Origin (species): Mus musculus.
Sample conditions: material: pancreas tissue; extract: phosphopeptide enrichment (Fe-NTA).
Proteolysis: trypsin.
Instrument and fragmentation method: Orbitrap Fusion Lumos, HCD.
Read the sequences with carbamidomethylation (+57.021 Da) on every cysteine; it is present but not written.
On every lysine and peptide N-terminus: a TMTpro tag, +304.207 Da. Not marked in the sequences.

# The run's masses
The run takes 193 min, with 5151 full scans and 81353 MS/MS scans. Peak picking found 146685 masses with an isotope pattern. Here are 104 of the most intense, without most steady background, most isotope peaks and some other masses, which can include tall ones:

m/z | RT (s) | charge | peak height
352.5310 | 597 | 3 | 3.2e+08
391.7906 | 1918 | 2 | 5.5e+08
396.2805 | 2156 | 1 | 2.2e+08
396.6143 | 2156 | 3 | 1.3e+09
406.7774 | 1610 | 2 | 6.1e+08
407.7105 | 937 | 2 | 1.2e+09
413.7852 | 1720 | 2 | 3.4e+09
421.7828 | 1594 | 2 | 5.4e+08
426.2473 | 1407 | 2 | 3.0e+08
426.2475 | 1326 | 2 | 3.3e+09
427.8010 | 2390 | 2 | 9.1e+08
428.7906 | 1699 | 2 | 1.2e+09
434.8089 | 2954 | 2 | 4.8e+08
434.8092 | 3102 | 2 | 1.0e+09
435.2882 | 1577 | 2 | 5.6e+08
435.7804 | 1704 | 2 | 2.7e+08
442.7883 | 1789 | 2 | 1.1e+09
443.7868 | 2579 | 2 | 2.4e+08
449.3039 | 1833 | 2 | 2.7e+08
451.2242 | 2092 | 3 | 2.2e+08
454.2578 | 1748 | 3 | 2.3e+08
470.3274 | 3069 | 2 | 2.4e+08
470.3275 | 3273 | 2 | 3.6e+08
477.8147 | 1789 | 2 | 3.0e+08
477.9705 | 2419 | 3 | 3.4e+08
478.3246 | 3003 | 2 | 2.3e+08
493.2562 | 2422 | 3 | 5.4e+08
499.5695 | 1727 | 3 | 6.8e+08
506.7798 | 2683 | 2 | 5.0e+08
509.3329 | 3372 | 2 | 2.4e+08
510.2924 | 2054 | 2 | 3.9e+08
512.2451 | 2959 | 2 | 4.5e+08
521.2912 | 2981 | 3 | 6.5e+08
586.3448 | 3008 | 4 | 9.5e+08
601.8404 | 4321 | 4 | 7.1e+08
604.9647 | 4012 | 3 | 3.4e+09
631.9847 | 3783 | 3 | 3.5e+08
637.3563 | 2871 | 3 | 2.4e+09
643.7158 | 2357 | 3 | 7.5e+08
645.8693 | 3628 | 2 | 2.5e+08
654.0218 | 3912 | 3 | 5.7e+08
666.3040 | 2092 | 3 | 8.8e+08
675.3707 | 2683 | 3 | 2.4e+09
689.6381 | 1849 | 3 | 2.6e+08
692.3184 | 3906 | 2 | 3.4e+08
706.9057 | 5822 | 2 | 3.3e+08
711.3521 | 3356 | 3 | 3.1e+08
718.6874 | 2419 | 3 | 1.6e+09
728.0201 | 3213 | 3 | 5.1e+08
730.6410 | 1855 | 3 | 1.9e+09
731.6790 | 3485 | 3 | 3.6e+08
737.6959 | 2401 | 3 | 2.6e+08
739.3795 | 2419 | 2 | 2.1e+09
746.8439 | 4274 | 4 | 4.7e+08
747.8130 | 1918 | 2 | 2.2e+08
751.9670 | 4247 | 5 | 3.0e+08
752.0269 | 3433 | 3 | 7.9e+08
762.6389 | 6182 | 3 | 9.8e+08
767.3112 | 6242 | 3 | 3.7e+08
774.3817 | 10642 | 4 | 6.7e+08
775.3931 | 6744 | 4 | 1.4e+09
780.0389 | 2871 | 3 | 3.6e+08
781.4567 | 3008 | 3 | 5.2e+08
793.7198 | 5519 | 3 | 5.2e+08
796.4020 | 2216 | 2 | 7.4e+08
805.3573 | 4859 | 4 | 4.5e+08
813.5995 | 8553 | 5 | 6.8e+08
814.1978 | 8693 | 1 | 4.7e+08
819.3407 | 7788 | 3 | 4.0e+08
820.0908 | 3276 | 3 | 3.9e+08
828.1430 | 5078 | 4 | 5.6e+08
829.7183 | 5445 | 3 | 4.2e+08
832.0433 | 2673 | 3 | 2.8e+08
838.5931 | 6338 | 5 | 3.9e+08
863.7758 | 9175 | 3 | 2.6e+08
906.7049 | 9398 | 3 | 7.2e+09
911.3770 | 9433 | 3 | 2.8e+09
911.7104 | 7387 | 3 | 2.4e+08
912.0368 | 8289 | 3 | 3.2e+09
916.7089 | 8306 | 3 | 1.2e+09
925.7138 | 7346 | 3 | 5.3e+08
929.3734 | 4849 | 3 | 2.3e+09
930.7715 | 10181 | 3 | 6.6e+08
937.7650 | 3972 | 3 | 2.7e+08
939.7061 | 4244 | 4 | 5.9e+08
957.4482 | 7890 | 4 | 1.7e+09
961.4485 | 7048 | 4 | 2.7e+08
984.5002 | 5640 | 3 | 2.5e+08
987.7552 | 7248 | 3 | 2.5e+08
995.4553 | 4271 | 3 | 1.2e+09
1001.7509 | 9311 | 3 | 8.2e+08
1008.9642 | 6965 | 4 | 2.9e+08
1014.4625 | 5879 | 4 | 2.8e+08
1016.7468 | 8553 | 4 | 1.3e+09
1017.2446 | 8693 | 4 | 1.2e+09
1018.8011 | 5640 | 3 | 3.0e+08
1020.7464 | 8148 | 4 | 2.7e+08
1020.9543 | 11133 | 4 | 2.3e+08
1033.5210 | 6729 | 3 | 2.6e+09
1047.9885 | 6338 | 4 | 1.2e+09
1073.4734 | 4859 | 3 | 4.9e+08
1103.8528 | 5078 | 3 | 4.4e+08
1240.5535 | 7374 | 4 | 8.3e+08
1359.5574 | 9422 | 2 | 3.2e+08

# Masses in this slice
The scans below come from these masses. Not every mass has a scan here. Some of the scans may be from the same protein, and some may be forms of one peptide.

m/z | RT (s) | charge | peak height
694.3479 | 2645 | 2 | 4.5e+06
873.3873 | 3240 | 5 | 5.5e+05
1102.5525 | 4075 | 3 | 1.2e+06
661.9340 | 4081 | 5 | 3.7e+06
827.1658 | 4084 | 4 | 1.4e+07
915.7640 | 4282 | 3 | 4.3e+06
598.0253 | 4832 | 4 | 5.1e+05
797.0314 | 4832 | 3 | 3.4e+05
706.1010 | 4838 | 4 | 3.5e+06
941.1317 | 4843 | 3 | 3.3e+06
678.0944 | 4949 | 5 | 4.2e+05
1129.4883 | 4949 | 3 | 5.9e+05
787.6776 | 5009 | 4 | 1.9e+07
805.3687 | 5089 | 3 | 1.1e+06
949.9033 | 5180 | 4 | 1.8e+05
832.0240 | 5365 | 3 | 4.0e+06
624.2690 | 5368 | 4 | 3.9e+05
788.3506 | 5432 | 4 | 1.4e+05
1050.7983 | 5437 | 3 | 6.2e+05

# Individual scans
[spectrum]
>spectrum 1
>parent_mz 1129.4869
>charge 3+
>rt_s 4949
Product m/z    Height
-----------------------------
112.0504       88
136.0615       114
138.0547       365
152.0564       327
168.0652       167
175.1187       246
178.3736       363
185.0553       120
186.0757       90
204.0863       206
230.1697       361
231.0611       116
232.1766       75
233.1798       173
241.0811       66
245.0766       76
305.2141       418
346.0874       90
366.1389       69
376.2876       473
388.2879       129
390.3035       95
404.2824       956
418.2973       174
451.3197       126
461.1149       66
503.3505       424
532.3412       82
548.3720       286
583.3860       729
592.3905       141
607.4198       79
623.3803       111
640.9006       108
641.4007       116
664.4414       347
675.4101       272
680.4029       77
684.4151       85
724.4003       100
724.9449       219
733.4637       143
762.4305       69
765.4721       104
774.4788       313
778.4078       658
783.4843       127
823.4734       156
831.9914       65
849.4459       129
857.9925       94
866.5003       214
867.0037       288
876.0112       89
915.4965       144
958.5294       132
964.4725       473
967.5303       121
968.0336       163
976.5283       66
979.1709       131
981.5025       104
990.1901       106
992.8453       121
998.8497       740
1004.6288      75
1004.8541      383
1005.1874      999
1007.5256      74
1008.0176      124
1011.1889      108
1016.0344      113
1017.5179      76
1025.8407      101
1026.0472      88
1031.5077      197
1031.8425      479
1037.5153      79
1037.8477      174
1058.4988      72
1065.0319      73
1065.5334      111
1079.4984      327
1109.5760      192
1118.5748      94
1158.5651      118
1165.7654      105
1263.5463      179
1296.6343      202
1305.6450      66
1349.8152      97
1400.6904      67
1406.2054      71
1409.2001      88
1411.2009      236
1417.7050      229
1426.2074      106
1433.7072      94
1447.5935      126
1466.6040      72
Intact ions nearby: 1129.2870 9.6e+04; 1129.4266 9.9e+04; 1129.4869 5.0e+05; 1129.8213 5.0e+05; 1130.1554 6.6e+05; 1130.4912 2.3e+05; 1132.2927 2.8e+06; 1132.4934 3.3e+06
Plausible peptides: {"VVCDADDS(ph)DS(ph)DVVS(ph)DKS(ph)GKR": "98%"}
Source protein: Protein IWS1 homolog (Iws1, Q8C1D8)
Annotation: y1 at 175.1187, cleaved tag at 305.2141, int VVS(ph) at 366.1389, a1 at 376.2876, b1 at 404.2824, b2 at 503.3505, y5-H3PO4++ at 583.3860, y2 at 607.4198, y6-H3PO4++ at 640.9006, y6-H3PO4++ iso1 at 641.4007, y3 at 664.4414, y7-H3PO4++ at 724.4003, y4-H3PO4 at 733.4637, b4 at 778.4078, y9-H3PO4++ at 823.4734, b5 at 849.4459, b6 at 964.4725, b7 at 1079.4984, y5-H3PO4 at 1165.7654, b9-H3PO4 at 1263.5463

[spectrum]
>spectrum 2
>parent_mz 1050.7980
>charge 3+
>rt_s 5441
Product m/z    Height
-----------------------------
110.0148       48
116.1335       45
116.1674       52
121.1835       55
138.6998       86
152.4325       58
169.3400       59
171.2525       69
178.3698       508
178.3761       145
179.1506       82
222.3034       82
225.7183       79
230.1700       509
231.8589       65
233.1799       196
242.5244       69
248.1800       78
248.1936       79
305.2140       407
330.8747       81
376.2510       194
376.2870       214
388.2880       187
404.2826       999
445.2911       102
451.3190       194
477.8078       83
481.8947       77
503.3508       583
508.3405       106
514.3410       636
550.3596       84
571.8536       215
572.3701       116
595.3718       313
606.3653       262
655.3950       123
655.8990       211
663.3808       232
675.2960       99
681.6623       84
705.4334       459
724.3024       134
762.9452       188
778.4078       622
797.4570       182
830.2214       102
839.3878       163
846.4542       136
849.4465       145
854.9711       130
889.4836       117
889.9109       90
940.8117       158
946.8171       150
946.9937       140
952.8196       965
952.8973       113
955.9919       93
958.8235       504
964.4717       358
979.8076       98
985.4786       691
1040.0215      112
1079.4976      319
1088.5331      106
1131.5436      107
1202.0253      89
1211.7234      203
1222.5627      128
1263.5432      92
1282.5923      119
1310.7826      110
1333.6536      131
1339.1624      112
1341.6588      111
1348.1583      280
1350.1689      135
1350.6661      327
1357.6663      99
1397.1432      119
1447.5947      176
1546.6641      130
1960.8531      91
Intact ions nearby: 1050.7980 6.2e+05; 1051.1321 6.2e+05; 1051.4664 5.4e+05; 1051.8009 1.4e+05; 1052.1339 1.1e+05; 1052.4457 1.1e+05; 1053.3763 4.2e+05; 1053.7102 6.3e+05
Against scan 1, the neutral mass is about 236.07 Da lighter. The peaks in common include scan 1's b1, b2, b4, b5, b6 and b7.
Plausible peptides: {"VVCDADDS(ph)DS(ph)DVVS(ph)DKSGK": "95%"}
Source protein: Protein IWS1 homolog (Iws1, Q8C1D8)
Annotation: cleaved tag at 305.2140, a1 at 376.2870, b1 at 404.2826, y1 at 451.3190, b2 at 503.3508, y2 at 508.3405, y4++ at 514.3410, y5++ at 571.8536, y3 at 595.3718, y6-H3PO4++ at 606.3653, y7-H3PO4++ at 655.8990, b3 at 663.3808, y8-H3PO4++ at 705.4334, y9-H3PO4++ at 762.9452, b4 at 778.4078, b5 at 849.4465, b6 at 964.4717, b7 at 1079.4976, y6-H3PO4 at 1211.7234, b9-H3PO4 at 1263.5432, y7-H3PO4 at 1310.7826

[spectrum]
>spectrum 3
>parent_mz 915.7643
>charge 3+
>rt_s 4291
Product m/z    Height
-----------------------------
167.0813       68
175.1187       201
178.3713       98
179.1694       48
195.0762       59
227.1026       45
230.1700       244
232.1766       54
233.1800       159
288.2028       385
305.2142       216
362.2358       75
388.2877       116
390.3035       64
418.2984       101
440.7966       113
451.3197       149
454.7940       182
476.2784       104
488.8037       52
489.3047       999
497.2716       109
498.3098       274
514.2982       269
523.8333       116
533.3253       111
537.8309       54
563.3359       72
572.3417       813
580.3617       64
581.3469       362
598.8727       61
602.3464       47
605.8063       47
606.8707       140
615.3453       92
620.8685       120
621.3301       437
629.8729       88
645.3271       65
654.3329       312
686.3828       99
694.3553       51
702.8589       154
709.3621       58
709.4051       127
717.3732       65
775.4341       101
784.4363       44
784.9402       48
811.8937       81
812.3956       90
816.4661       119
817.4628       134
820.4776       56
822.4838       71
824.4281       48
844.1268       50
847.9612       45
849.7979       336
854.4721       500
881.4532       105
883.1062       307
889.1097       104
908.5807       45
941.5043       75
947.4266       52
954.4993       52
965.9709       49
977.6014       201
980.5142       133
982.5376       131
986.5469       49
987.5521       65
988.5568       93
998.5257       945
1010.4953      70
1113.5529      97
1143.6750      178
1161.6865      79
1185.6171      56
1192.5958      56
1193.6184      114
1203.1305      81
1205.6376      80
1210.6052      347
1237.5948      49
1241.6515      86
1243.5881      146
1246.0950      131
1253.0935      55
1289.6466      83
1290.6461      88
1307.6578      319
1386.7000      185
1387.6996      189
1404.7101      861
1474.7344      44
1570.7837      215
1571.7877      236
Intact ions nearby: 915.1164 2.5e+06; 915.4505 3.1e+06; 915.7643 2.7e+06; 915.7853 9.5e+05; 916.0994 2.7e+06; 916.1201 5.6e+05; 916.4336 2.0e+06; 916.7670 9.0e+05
Plausible peptides: {"IDS(ph)DDDEEKEGDEEK": "90%"}
Source protein: Protein IWS1 homolog (Iws1, Q8C1D8)
Annotation: cleaved tag at 305.2142, a1 at 390.3035, b1 at 418.2984, y1 at 451.3197, b2 at 533.3253, y2-NH3 at 563.3359, y2 at 580.3617, b3-H3PO4 at 602.3464, y3 at 709.4051, b4-H3PO4 at 717.3732, y4 at 824.4281, y5 at 881.4532, prec-H3PO4+++ at 883.1062, b6-H3PO4 at 947.4266, y11++ at 965.9709, y6 at 1010.4953

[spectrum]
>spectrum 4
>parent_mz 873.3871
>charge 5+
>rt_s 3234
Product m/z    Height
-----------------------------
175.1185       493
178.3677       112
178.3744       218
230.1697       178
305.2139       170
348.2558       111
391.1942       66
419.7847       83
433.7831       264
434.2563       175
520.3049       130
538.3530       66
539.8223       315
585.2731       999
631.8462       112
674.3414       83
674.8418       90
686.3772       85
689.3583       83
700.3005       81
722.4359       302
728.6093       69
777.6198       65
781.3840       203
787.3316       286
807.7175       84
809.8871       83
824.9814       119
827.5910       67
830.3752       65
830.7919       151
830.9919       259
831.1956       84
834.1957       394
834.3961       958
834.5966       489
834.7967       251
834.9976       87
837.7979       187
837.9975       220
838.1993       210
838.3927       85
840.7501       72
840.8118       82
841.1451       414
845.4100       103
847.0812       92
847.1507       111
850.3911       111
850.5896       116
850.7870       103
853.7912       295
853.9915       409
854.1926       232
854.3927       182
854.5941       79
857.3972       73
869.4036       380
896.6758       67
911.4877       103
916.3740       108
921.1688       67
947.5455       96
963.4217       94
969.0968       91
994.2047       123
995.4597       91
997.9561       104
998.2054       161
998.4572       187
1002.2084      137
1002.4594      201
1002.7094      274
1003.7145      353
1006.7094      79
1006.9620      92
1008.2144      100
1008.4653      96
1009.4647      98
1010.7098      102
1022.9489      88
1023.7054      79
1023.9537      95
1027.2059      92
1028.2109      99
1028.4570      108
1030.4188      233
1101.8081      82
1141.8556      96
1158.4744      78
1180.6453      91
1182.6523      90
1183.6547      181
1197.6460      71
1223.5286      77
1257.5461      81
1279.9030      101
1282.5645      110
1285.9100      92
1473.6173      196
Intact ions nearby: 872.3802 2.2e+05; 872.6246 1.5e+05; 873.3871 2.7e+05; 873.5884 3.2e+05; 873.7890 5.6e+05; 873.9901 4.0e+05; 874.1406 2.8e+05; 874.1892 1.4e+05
Plausible peptides: {"EKPDS(ph)DDS(ph)DGENKREDSEVQNESDGHTDR": "95%"}
Source protein: Protein IWS1 homolog (Iws1, Q8C1D8)
Annotation: y1 at 175.1185, cleaved tag at 305.2139, y3 at 391.1942, b2++ at 433.7831, b1 at 434.2563, b4++ at 539.8223, y5 at 585.2731, b6-H3PO4++ at 631.8462, b7-H3PO4++ at 689.3583, y6 at 700.3005, y7 at 787.3316, b9-H3PO4++ at 830.3752, y19+++ at 850.3911, prec-H3PO4^5 at 853.7912, prec-H3PO4^5 iso1 at 853.9915, prec-H3PO4^5 iso2 at 854.1926, prec-H3PO4^5 iso3 at 854.3927, y20+++ at 869.4036, y8 at 916.3740, y9 at 1030.4188, y10 at 1158.4744, y11 at 1257.5461, y13 at 1473.6173

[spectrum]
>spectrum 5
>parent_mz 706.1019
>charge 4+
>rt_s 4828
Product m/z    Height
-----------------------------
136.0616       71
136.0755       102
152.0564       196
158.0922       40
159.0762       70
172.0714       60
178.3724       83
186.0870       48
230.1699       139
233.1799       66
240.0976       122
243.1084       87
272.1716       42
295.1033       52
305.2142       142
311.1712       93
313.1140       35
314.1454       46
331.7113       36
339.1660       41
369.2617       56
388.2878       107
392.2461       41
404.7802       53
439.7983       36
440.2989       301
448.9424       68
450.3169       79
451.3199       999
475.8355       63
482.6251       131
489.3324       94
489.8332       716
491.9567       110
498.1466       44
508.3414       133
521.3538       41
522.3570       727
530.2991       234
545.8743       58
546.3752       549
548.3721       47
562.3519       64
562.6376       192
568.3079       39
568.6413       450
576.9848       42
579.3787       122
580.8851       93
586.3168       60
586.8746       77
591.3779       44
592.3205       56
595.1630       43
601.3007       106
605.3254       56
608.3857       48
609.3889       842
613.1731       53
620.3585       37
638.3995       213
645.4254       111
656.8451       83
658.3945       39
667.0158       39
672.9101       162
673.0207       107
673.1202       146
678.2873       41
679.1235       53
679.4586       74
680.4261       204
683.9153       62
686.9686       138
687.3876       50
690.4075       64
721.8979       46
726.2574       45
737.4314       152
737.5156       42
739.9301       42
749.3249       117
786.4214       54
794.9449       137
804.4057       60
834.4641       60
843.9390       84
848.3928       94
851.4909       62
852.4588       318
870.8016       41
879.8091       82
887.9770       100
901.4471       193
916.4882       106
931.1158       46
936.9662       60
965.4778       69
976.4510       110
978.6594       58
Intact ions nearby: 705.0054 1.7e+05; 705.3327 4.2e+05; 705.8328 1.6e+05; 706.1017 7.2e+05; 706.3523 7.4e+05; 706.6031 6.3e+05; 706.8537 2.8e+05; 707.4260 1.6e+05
Plausible peptides: {"KAAVLS(ph)DS(ph)EDDAGNASAK": "99%"}
Source protein: Protein IWS1 homolog (Iws1, Q8C1D8)
Annotation: int NA-CO at 158.0922, int AS at 159.0762, int GN at 172.0714, int NA at 186.0870, int AGN at 243.1084, cleaved tag at 305.2142, int AGNA at 314.1454, y4-H2O++ at 331.7113, b1++ at 369.2617, b2++ at 404.7802, b3++ at 440.2989, y1 at 451.3199, b4++ at 489.8332, y2 at 522.3570, b5++ at 546.3752, b6-H3PO4++ at 580.8851, y3-H2O at 591.3779, y3 at 609.3889, b7-H3PO4++ at 638.3995, y4 at 680.4261, b7++ at 687.3876, b8-H3PO4++ at 721.8979, b1 at 737.5156, b9-H3PO4++ at 786.4214, y6-NH3 at 834.4641, b10-H3PO4++ at 843.9390, y6 at 851.4909, b11-H3PO4++ at 901.4471, b12-H3PO4++ at 936.9662, b13-H3PO4++ at 965.4778, b4 at 978.6594

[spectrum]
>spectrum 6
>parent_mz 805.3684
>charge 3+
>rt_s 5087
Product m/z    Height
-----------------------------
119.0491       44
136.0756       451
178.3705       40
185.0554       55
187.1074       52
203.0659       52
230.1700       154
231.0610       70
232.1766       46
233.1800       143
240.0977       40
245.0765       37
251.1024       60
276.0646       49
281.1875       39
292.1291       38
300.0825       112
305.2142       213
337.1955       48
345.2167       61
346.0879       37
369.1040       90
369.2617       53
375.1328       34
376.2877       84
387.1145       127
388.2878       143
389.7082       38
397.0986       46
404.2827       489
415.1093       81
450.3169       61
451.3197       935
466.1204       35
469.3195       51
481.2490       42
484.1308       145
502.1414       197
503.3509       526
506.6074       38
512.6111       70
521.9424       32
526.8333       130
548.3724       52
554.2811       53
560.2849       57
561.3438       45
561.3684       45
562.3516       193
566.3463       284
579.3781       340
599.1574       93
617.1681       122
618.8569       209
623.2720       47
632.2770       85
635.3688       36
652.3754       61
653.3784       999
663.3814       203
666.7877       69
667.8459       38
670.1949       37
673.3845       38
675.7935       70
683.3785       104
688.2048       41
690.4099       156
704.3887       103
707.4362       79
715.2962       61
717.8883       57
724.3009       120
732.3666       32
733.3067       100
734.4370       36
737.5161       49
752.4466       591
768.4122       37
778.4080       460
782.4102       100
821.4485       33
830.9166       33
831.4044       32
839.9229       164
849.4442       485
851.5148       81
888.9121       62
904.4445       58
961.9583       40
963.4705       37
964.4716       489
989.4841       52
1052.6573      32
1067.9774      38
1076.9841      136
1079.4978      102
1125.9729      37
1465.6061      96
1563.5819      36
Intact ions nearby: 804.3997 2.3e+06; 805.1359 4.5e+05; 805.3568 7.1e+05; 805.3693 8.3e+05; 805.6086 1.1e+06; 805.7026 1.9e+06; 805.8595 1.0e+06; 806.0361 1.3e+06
Compared with scan 2, the neutral mass is about 736.29 Da lighter. Shared peaks include scan 2's b1, b2, b3, b4, b5, b6, b7 and y1.
Plausible peptides: {"VVCDADDS(ph)DSDVVSDK": "90%", "VVCDADDSDS(ph)DVVSDK": "10%"}
Source protein: Protein IWS1 homolog (Iws1, Q8C1D8)
Annotation for the leading candidate: int DS-H2O at 185.0554, int VS at 187.1074, int DS at 203.0659, int DD at 231.0610, int CD at 276.0646, cleaved tag at 305.2142, int VCD at 375.1328, a1 at 376.2877, b1 at 404.2827, y1 at 451.3197, b2 at 503.3509, y2 at 566.3463, y3-H2O at 635.3688, y3 at 653.3784, b3 at 663.3814, y4-H2O at 734.4370, y4 at 752.4466, b4 at 778.4080, a5 at 821.4485, b5 at 849.4442, y5 at 851.5148, b6 at 964.4716, b7 at 1079.4978, b11-H3PO4 at 1465.6061, b11 at 1563.5819

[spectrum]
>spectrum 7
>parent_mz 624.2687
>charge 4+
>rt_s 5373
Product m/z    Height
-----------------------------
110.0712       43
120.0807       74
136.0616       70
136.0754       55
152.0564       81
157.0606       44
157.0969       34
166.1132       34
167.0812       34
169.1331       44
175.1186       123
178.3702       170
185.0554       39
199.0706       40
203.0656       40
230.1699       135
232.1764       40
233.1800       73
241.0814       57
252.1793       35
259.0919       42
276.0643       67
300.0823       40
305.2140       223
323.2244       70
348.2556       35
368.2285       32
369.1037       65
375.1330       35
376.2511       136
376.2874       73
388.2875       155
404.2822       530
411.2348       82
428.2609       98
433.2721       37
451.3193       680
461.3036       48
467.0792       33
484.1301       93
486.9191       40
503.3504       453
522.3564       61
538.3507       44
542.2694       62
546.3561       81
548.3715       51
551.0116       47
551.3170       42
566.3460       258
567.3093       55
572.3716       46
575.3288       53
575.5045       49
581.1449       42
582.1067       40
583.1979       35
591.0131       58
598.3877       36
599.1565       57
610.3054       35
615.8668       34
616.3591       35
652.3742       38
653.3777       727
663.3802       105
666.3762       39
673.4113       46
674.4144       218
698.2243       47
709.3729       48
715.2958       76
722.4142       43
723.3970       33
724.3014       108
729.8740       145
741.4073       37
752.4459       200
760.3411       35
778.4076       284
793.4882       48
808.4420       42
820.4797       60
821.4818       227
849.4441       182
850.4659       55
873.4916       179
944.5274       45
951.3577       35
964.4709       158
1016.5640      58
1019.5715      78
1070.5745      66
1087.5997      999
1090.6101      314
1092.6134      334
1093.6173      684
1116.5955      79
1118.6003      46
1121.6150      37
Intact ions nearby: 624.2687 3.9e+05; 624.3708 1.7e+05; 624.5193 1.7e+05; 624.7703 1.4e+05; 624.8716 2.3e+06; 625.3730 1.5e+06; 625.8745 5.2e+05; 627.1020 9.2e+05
Relative to scan 6, the neutral mass is about 79.96 Da heavier. Recurring here: scan 6's b3, b4, b5, b6, y1, y2, y3 and y4.
Plausible peptides: {"VVCDADDS(ph)DS(ph)DVVSDK": "99%"}
Source protein: Protein IWS1 homolog (Iws1, Q8C1D8)
Annotation: cleaved tag at 305.2140, int VCD at 375.1330, a1 at 376.2874, b1 at 404.2822, y1 at 451.3193, b2 at 503.3504, y2 at 566.3460, y3 at 653.3777, b3 at 663.3802, y4 at 752.4459, b4 at 778.4076, b5 at 849.4441, b6 at 964.4709

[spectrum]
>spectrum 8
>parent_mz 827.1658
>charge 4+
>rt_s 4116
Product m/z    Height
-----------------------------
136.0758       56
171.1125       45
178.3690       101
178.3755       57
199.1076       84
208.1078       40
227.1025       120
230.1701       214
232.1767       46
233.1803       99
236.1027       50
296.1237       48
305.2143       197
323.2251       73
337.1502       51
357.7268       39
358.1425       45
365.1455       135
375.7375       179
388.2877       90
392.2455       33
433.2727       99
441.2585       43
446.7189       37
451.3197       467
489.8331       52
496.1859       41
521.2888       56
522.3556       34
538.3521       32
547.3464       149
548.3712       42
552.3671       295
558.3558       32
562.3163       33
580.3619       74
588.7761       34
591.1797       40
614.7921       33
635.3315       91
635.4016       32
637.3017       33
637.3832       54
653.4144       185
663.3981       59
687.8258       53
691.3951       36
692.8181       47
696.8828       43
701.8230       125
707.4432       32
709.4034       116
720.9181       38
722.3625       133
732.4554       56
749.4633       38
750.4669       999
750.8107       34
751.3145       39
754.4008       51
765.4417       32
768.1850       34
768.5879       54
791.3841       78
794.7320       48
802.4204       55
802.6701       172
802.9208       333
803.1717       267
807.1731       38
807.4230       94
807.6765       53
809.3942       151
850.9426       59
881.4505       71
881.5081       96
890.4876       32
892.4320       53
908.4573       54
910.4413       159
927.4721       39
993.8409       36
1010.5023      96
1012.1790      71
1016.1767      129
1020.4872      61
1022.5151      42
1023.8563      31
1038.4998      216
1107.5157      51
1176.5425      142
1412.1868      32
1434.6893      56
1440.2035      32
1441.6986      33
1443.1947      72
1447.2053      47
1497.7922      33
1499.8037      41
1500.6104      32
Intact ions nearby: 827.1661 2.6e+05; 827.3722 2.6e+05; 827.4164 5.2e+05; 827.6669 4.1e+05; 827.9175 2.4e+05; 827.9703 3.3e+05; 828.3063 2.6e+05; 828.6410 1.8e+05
Against scan 3, the neutral mass is about 560.36 Da heavier. The peaks in common include that scan's y1, y2, y3, y5 and y6.
Plausible peptides: {"QKIDS(ph)DDDEEKEGDEEK": "99%"}
Source protein: Protein IWS1 homolog (Iws1, Q8C1D8)
Annotation: cleaved tag at 305.2143, b1 at 433.2727, y1 at 451.3197, b3++ at 489.8331, b4++ at 547.3464, y2 at 580.3619, y3-H2O at 691.3951, b7-H3PO4++ at 696.8828, y3 at 709.4034, b8-H3PO4++ at 754.4008, prec-H3PO4++++ at 802.6701, prec-H3PO4++++ iso1 at 802.9208, prec-H3PO4++++ iso2 at 803.1717, y9++ at 850.9426, y5 at 881.4505, y10++ at 908.4573, y6 at 1010.5023

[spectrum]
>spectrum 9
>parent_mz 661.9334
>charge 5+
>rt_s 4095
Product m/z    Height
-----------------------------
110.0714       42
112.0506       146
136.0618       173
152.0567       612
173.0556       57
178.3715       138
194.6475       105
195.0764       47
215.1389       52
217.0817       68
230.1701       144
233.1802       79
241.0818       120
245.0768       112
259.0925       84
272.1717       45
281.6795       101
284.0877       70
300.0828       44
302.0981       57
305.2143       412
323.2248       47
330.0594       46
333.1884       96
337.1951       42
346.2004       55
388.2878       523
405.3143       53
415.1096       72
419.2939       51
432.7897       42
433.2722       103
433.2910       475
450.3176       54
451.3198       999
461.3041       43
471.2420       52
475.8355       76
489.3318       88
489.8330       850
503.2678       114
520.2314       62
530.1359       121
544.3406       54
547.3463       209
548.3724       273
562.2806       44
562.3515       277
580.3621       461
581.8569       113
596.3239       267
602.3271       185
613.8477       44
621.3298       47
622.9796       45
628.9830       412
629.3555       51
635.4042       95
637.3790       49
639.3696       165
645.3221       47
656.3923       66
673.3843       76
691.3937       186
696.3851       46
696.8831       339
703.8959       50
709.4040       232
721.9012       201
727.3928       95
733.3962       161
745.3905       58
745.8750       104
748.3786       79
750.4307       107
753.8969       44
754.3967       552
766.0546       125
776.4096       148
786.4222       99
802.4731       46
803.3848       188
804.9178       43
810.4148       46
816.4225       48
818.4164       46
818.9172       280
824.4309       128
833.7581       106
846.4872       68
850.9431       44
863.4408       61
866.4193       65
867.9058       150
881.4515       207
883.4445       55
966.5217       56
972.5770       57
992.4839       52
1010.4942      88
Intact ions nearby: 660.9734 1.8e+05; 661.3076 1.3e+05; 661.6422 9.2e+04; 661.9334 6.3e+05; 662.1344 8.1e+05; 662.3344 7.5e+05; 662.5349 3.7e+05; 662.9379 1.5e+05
Same neutral mass as scan 8, at another charge and at about the same time. Recurring here: that scan's b3++, b4++, y1, y2, y3, y5, y6 and y9++.
Plausible peptides: {"QKIDS(ph)DDDEEKEGDEEK": "99%"}
Source protein: Protein IWS1 homolog (Iws1, Q8C1D8)
Annotation: int GD at 173.0556, int DE-CO at 217.0817, int EE-H2O at 241.0818, int DE at 245.0768, int EE at 259.0925, y2-H2O++ at 281.6795, int EGD-H2O at 284.0877, int EGD at 302.0981, cleaved tag at 305.2143, y3-H2O++ at 346.2004, b1 at 433.2722, b2++ at 433.2910, y1 at 451.3198, b3++ at 489.8330, b4++ at 547.3463, y2-H2O at 562.3515, y2 at 580.3621, b5-H3PO4++ at 581.8569, b6-H3PO4++ at 639.3696, y3-H2O at 691.3937, b7-H3PO4++ at 696.8831, y3 at 709.4040, y7++ at 721.9012, b7++ at 745.8750, b8-H3PO4++ at 754.3967, b11+++ at 766.0546, y8++ at 786.4222, b8++ at 803.3848, b9-H3PO4++ at 818.9172, y4 at 824.4309, y9++ at 850.9431, y5-H2O at 863.4408, b14+++ at 866.4193, b9++ at 867.9058, y5 at 881.4515, b10-H3PO4++ at 883.4445, y6-H2O at 992.4839, y6 at 1010.4942

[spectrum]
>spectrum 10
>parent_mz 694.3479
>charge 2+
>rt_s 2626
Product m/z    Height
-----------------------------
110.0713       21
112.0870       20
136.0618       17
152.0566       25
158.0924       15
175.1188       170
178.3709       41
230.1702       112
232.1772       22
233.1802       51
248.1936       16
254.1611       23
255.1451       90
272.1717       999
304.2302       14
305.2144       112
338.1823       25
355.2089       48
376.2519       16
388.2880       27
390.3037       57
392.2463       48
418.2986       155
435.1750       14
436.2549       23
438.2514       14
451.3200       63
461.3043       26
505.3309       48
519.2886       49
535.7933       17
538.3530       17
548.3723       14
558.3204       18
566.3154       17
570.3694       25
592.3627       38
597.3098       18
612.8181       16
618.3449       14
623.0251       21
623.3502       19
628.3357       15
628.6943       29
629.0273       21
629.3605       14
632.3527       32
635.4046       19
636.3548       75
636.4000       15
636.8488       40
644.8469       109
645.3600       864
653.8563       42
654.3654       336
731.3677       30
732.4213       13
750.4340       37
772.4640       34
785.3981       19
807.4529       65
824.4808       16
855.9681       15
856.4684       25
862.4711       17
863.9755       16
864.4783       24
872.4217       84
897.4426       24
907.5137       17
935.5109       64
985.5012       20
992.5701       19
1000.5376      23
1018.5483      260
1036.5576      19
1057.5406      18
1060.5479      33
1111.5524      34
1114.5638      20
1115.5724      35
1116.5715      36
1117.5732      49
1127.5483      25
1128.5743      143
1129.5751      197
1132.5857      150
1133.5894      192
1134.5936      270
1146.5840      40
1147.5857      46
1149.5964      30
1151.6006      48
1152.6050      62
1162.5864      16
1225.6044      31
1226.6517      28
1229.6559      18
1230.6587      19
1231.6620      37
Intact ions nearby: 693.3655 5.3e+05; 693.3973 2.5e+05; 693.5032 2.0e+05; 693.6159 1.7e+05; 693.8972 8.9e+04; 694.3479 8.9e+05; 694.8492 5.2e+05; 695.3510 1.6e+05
Plausible peptides: {"LSSTGGQT(ph)PR": "99%"}
Source protein: Protein IWS1 homolog (Iws1, Q8C1D8)
Annotation: Imm-R-NH3 at 112.0870, y1-NH3 at 158.0924, y1 at 175.1188, y2-H2O at 254.1611, y2-NH3 at 255.1451, y2 at 272.1717, cleaved tag at 305.2144, y3-H3PO4 at 355.2089, a1 at 390.3037, b1 at 418.2986, y3-H2O at 435.1750, b2 at 505.3309, b3 at 592.3627, y6-H3PO4 at 597.3098, prec-H3PO4++ at 645.3600, b5-H2O at 732.4213, b5 at 750.4340, b6 at 807.4529, y9-H3PO4 at 872.4217, a7 at 907.5137, b7 at 935.5109, b8-H3PO4 at 1018.5483

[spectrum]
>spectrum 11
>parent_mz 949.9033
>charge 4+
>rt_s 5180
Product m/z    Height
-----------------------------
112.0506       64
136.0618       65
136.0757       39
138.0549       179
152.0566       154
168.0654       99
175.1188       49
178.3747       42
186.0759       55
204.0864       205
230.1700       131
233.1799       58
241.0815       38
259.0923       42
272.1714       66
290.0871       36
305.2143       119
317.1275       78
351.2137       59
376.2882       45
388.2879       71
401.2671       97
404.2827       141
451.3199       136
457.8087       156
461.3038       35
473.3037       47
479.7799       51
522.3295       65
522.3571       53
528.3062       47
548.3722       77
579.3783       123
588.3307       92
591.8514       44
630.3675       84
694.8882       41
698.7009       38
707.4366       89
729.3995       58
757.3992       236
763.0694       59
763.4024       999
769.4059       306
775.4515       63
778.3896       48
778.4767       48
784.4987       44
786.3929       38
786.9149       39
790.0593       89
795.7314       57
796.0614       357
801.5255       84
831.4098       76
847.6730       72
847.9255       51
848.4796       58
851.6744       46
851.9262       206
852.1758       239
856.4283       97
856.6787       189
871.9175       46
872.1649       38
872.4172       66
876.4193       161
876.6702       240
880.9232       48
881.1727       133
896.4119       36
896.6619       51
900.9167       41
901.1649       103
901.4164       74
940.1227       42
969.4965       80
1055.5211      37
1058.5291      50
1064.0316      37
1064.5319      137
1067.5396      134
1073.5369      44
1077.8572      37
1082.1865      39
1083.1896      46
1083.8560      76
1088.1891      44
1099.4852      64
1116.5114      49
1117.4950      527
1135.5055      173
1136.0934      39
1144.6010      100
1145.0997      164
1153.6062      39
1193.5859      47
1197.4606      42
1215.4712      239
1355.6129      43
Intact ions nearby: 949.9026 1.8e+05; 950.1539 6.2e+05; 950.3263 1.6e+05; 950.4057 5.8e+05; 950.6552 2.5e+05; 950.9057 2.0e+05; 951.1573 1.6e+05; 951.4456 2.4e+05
Plausible peptides: {"VS(ph)DS(ph)ESEDPPRPQAS(ph)DS(ph)ESEELPKPR": "45%", "VS(ph)DSES(ph)EDPPRPQAS(ph)DS(ph)ESEELPKPR": "35%", "something else": "20%"}
Source protein: Protein IWS1 homolog (Iws1, Q8C1D8), if the peptide is right
Annotation for the leading candidate: y1 at 175.1188, y2 at 272.1714, cleaved tag at 305.2143, a1 at 376.2882, y4++ at 401.2671, b1 at 404.2827, y5++ at 457.8087, b2-H3PO4 at 473.3037, y6++ at 522.3295, b3-H3PO4 at 588.3307, y8++ at 630.3675, y9++ at 694.8882, y10-H3PO4++ at 729.3995, y10++ at 778.3896, y4-NH3 at 784.4987, y11-H3PO4++ at 786.9149, y4 at 801.5255, y18-H3PO4++ at 1193.5859, b8-H3PO4 at 1215.4712, y20-H2O++ at 1355.6129

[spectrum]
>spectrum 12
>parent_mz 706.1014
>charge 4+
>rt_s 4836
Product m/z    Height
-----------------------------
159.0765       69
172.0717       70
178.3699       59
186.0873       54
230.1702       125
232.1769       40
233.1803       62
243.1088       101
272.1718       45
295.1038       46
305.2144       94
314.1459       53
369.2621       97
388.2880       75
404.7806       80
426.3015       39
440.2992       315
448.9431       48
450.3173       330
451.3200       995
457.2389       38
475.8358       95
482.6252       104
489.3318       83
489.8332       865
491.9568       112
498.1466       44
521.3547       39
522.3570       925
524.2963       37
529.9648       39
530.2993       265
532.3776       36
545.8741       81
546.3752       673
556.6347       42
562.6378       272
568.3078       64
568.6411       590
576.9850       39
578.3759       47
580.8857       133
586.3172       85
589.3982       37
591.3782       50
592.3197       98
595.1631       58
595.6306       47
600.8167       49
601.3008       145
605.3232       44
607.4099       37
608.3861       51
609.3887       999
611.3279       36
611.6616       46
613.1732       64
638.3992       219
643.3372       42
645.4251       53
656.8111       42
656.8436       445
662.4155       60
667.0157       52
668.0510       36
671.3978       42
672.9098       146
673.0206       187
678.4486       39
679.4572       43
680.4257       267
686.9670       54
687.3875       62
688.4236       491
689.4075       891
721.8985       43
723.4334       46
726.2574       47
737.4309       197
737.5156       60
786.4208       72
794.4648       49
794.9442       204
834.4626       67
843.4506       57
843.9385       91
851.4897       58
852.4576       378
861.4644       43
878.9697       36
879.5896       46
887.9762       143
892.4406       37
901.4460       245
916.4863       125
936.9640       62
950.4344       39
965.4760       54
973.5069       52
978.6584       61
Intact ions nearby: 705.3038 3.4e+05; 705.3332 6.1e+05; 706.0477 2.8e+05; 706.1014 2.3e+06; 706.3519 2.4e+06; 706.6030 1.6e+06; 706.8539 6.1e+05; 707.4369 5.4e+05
The same precursor as scan 5 and at about the same time. Shared peaks include that scan's b4++, b5++, b7++, y1, y2, y3, y4 and y6.
Plausible peptides: {"KAAVLS(ph)DS(ph)EDDAGNASAK": "99%"}
Source protein: Protein IWS1 homolog (Iws1, Q8C1D8)
Annotation: int AS at 159.0765, int GN at 172.0717, int NA at 186.0873, int AGN at 243.1088, cleaved tag at 305.2144, int AGNA at 314.1459, b1++ at 369.2621, b2++ at 404.7806, b3++ at 440.2992, y1 at 451.3200, b4++ at 489.8332, y2 at 522.3570, b5++ at 546.3752, b6-H3PO4++ at 580.8857, y3-H2O at 591.3782, y3 at 609.3887, b7-H3PO4++ at 638.3992, y4-H2O at 662.4155, y4 at 680.4257, b7++ at 687.3875, b8-H3PO4++ at 721.8985, b1 at 737.5156, b9-H3PO4++ at 786.4208, y5 at 794.4648, y6-NH3 at 834.4626, b10-H3PO4++ at 843.9385, y6 at 851.4897, b3 at 879.5896, b11-H3PO4++ at 901.4460, b12-H3PO4++ at 936.9640, b11++ at 950.4344, b13-H3PO4++ at 965.4760, b4 at 978.6584

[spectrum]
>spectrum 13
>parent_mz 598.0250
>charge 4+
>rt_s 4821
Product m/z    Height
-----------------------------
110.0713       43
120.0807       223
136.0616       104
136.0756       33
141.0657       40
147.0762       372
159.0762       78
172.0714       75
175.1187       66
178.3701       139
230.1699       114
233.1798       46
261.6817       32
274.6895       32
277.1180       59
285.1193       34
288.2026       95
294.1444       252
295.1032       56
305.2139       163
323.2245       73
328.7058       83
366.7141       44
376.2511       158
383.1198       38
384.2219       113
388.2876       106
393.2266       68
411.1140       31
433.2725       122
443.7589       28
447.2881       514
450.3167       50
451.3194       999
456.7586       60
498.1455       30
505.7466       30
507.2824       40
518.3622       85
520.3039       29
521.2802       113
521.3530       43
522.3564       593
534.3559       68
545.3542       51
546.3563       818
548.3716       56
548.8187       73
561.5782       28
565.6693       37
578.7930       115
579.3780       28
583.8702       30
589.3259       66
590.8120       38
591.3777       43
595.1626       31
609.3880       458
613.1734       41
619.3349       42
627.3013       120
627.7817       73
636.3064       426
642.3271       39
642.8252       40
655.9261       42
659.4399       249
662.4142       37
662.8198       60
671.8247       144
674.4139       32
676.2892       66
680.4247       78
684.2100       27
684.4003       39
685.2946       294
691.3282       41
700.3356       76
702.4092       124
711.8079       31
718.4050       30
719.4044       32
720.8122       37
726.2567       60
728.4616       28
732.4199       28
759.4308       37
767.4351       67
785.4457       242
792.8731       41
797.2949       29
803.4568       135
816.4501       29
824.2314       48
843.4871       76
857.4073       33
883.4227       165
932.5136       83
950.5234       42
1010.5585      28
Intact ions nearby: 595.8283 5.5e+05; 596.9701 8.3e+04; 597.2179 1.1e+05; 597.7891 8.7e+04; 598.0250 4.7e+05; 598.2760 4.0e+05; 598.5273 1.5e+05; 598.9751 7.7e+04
Relative to scan 12, this peptide measures about 432.31 Da lighter. Recurring here: scan 12's y1, y2, y3 and y4. Shifted by that mass: scan 12's b3 to 447.2881 (b2 here), b4 to 546.3563 (b3 here).
Plausible peptides: {"AAVLS(ph)DS(ph)EDDAGNASAK": "99%"}
Source protein: Protein IWS1 homolog (Iws1, Q8C1D8)
Annotation: y2++ at 261.6817, cleaved tag at 305.2139, b1 at 376.2511, b2 at 447.2881, y1 at 451.3194, a3 at 518.3622, y2 at 522.3564, b3 at 546.3563, y3-H2O at 591.3777, y3 at 609.3880, b4 at 659.4399, y4-H2O at 662.4142, y4 at 680.4247, b5-H3PO4 at 728.4616, b6-H3PO4 at 843.4871

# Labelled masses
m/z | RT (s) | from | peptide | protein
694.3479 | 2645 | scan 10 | LSSTGGQT(ph)PR | Iws1
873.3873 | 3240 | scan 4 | EKPDS(ph)DDS(ph)DGENKREDSEVQNESDGHTDR | Iws1
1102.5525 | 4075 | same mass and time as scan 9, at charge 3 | QKIDS(ph)DDDEEKEGDEEK | Iws1
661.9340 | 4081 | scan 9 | QKIDS(ph)DDDEEKEGDEEK | Iws1
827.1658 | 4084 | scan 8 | QKIDS(ph)DDDEEKEGDEEK | Iws1
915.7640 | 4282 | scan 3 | IDS(ph)DDDEEKEGDEEK | Iws1
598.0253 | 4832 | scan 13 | AAVLS(ph)DS(ph)EDDAGNASAK | Iws1
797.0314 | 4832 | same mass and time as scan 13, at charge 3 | AAVLS(ph)DS(ph)EDDAGNASAK | Iws1
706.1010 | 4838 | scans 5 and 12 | KAAVLS(ph)DS(ph)EDDAGNASAK | Iws1
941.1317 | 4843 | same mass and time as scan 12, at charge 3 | KAAVLS(ph)DS(ph)EDDAGNASAK | Iws1
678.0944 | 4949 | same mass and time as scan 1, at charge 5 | VVCDADDS(ph)DS(ph)DVVS(ph)DKS(ph)GKR | Iws1
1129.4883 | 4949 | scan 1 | VVCDADDS(ph)DS(ph)DVVS(ph)DKS(ph)GKR | Iws1
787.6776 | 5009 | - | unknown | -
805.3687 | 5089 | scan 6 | VVCDADDS(ph)DSDVVSDK (site uncertain) | Iws1
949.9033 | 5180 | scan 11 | VS(ph)DS(ph)ESEDPPRPQAS(ph)DS(ph)ESEELPKPR (only a guess) | Iws1, if the peptide is right
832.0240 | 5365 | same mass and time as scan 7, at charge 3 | VVCDADDS(ph)DS(ph)DVVSDK | Iws1
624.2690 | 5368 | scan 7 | VVCDADDS(ph)DS(ph)DVVSDK | Iws1
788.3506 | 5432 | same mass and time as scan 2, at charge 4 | VVCDADDS(ph)DS(ph)DVVS(ph)DKSGK | Iws1
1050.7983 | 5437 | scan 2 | VVCDADDS(ph)DS(ph)DVVS(ph)DKSGK | Iws1

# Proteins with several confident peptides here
- Scans 1, 2, 3, 4, 5, 6, 7, 8, 9, 10, 12 and 13: 9 peptides of Protein IWS1 homolog (Iws1, Q8C1D8). These scans cover residues 273-301, 317-333, 338-355, 359-378 and 665-674 of its 766 residues. Scan 11 may belong here too.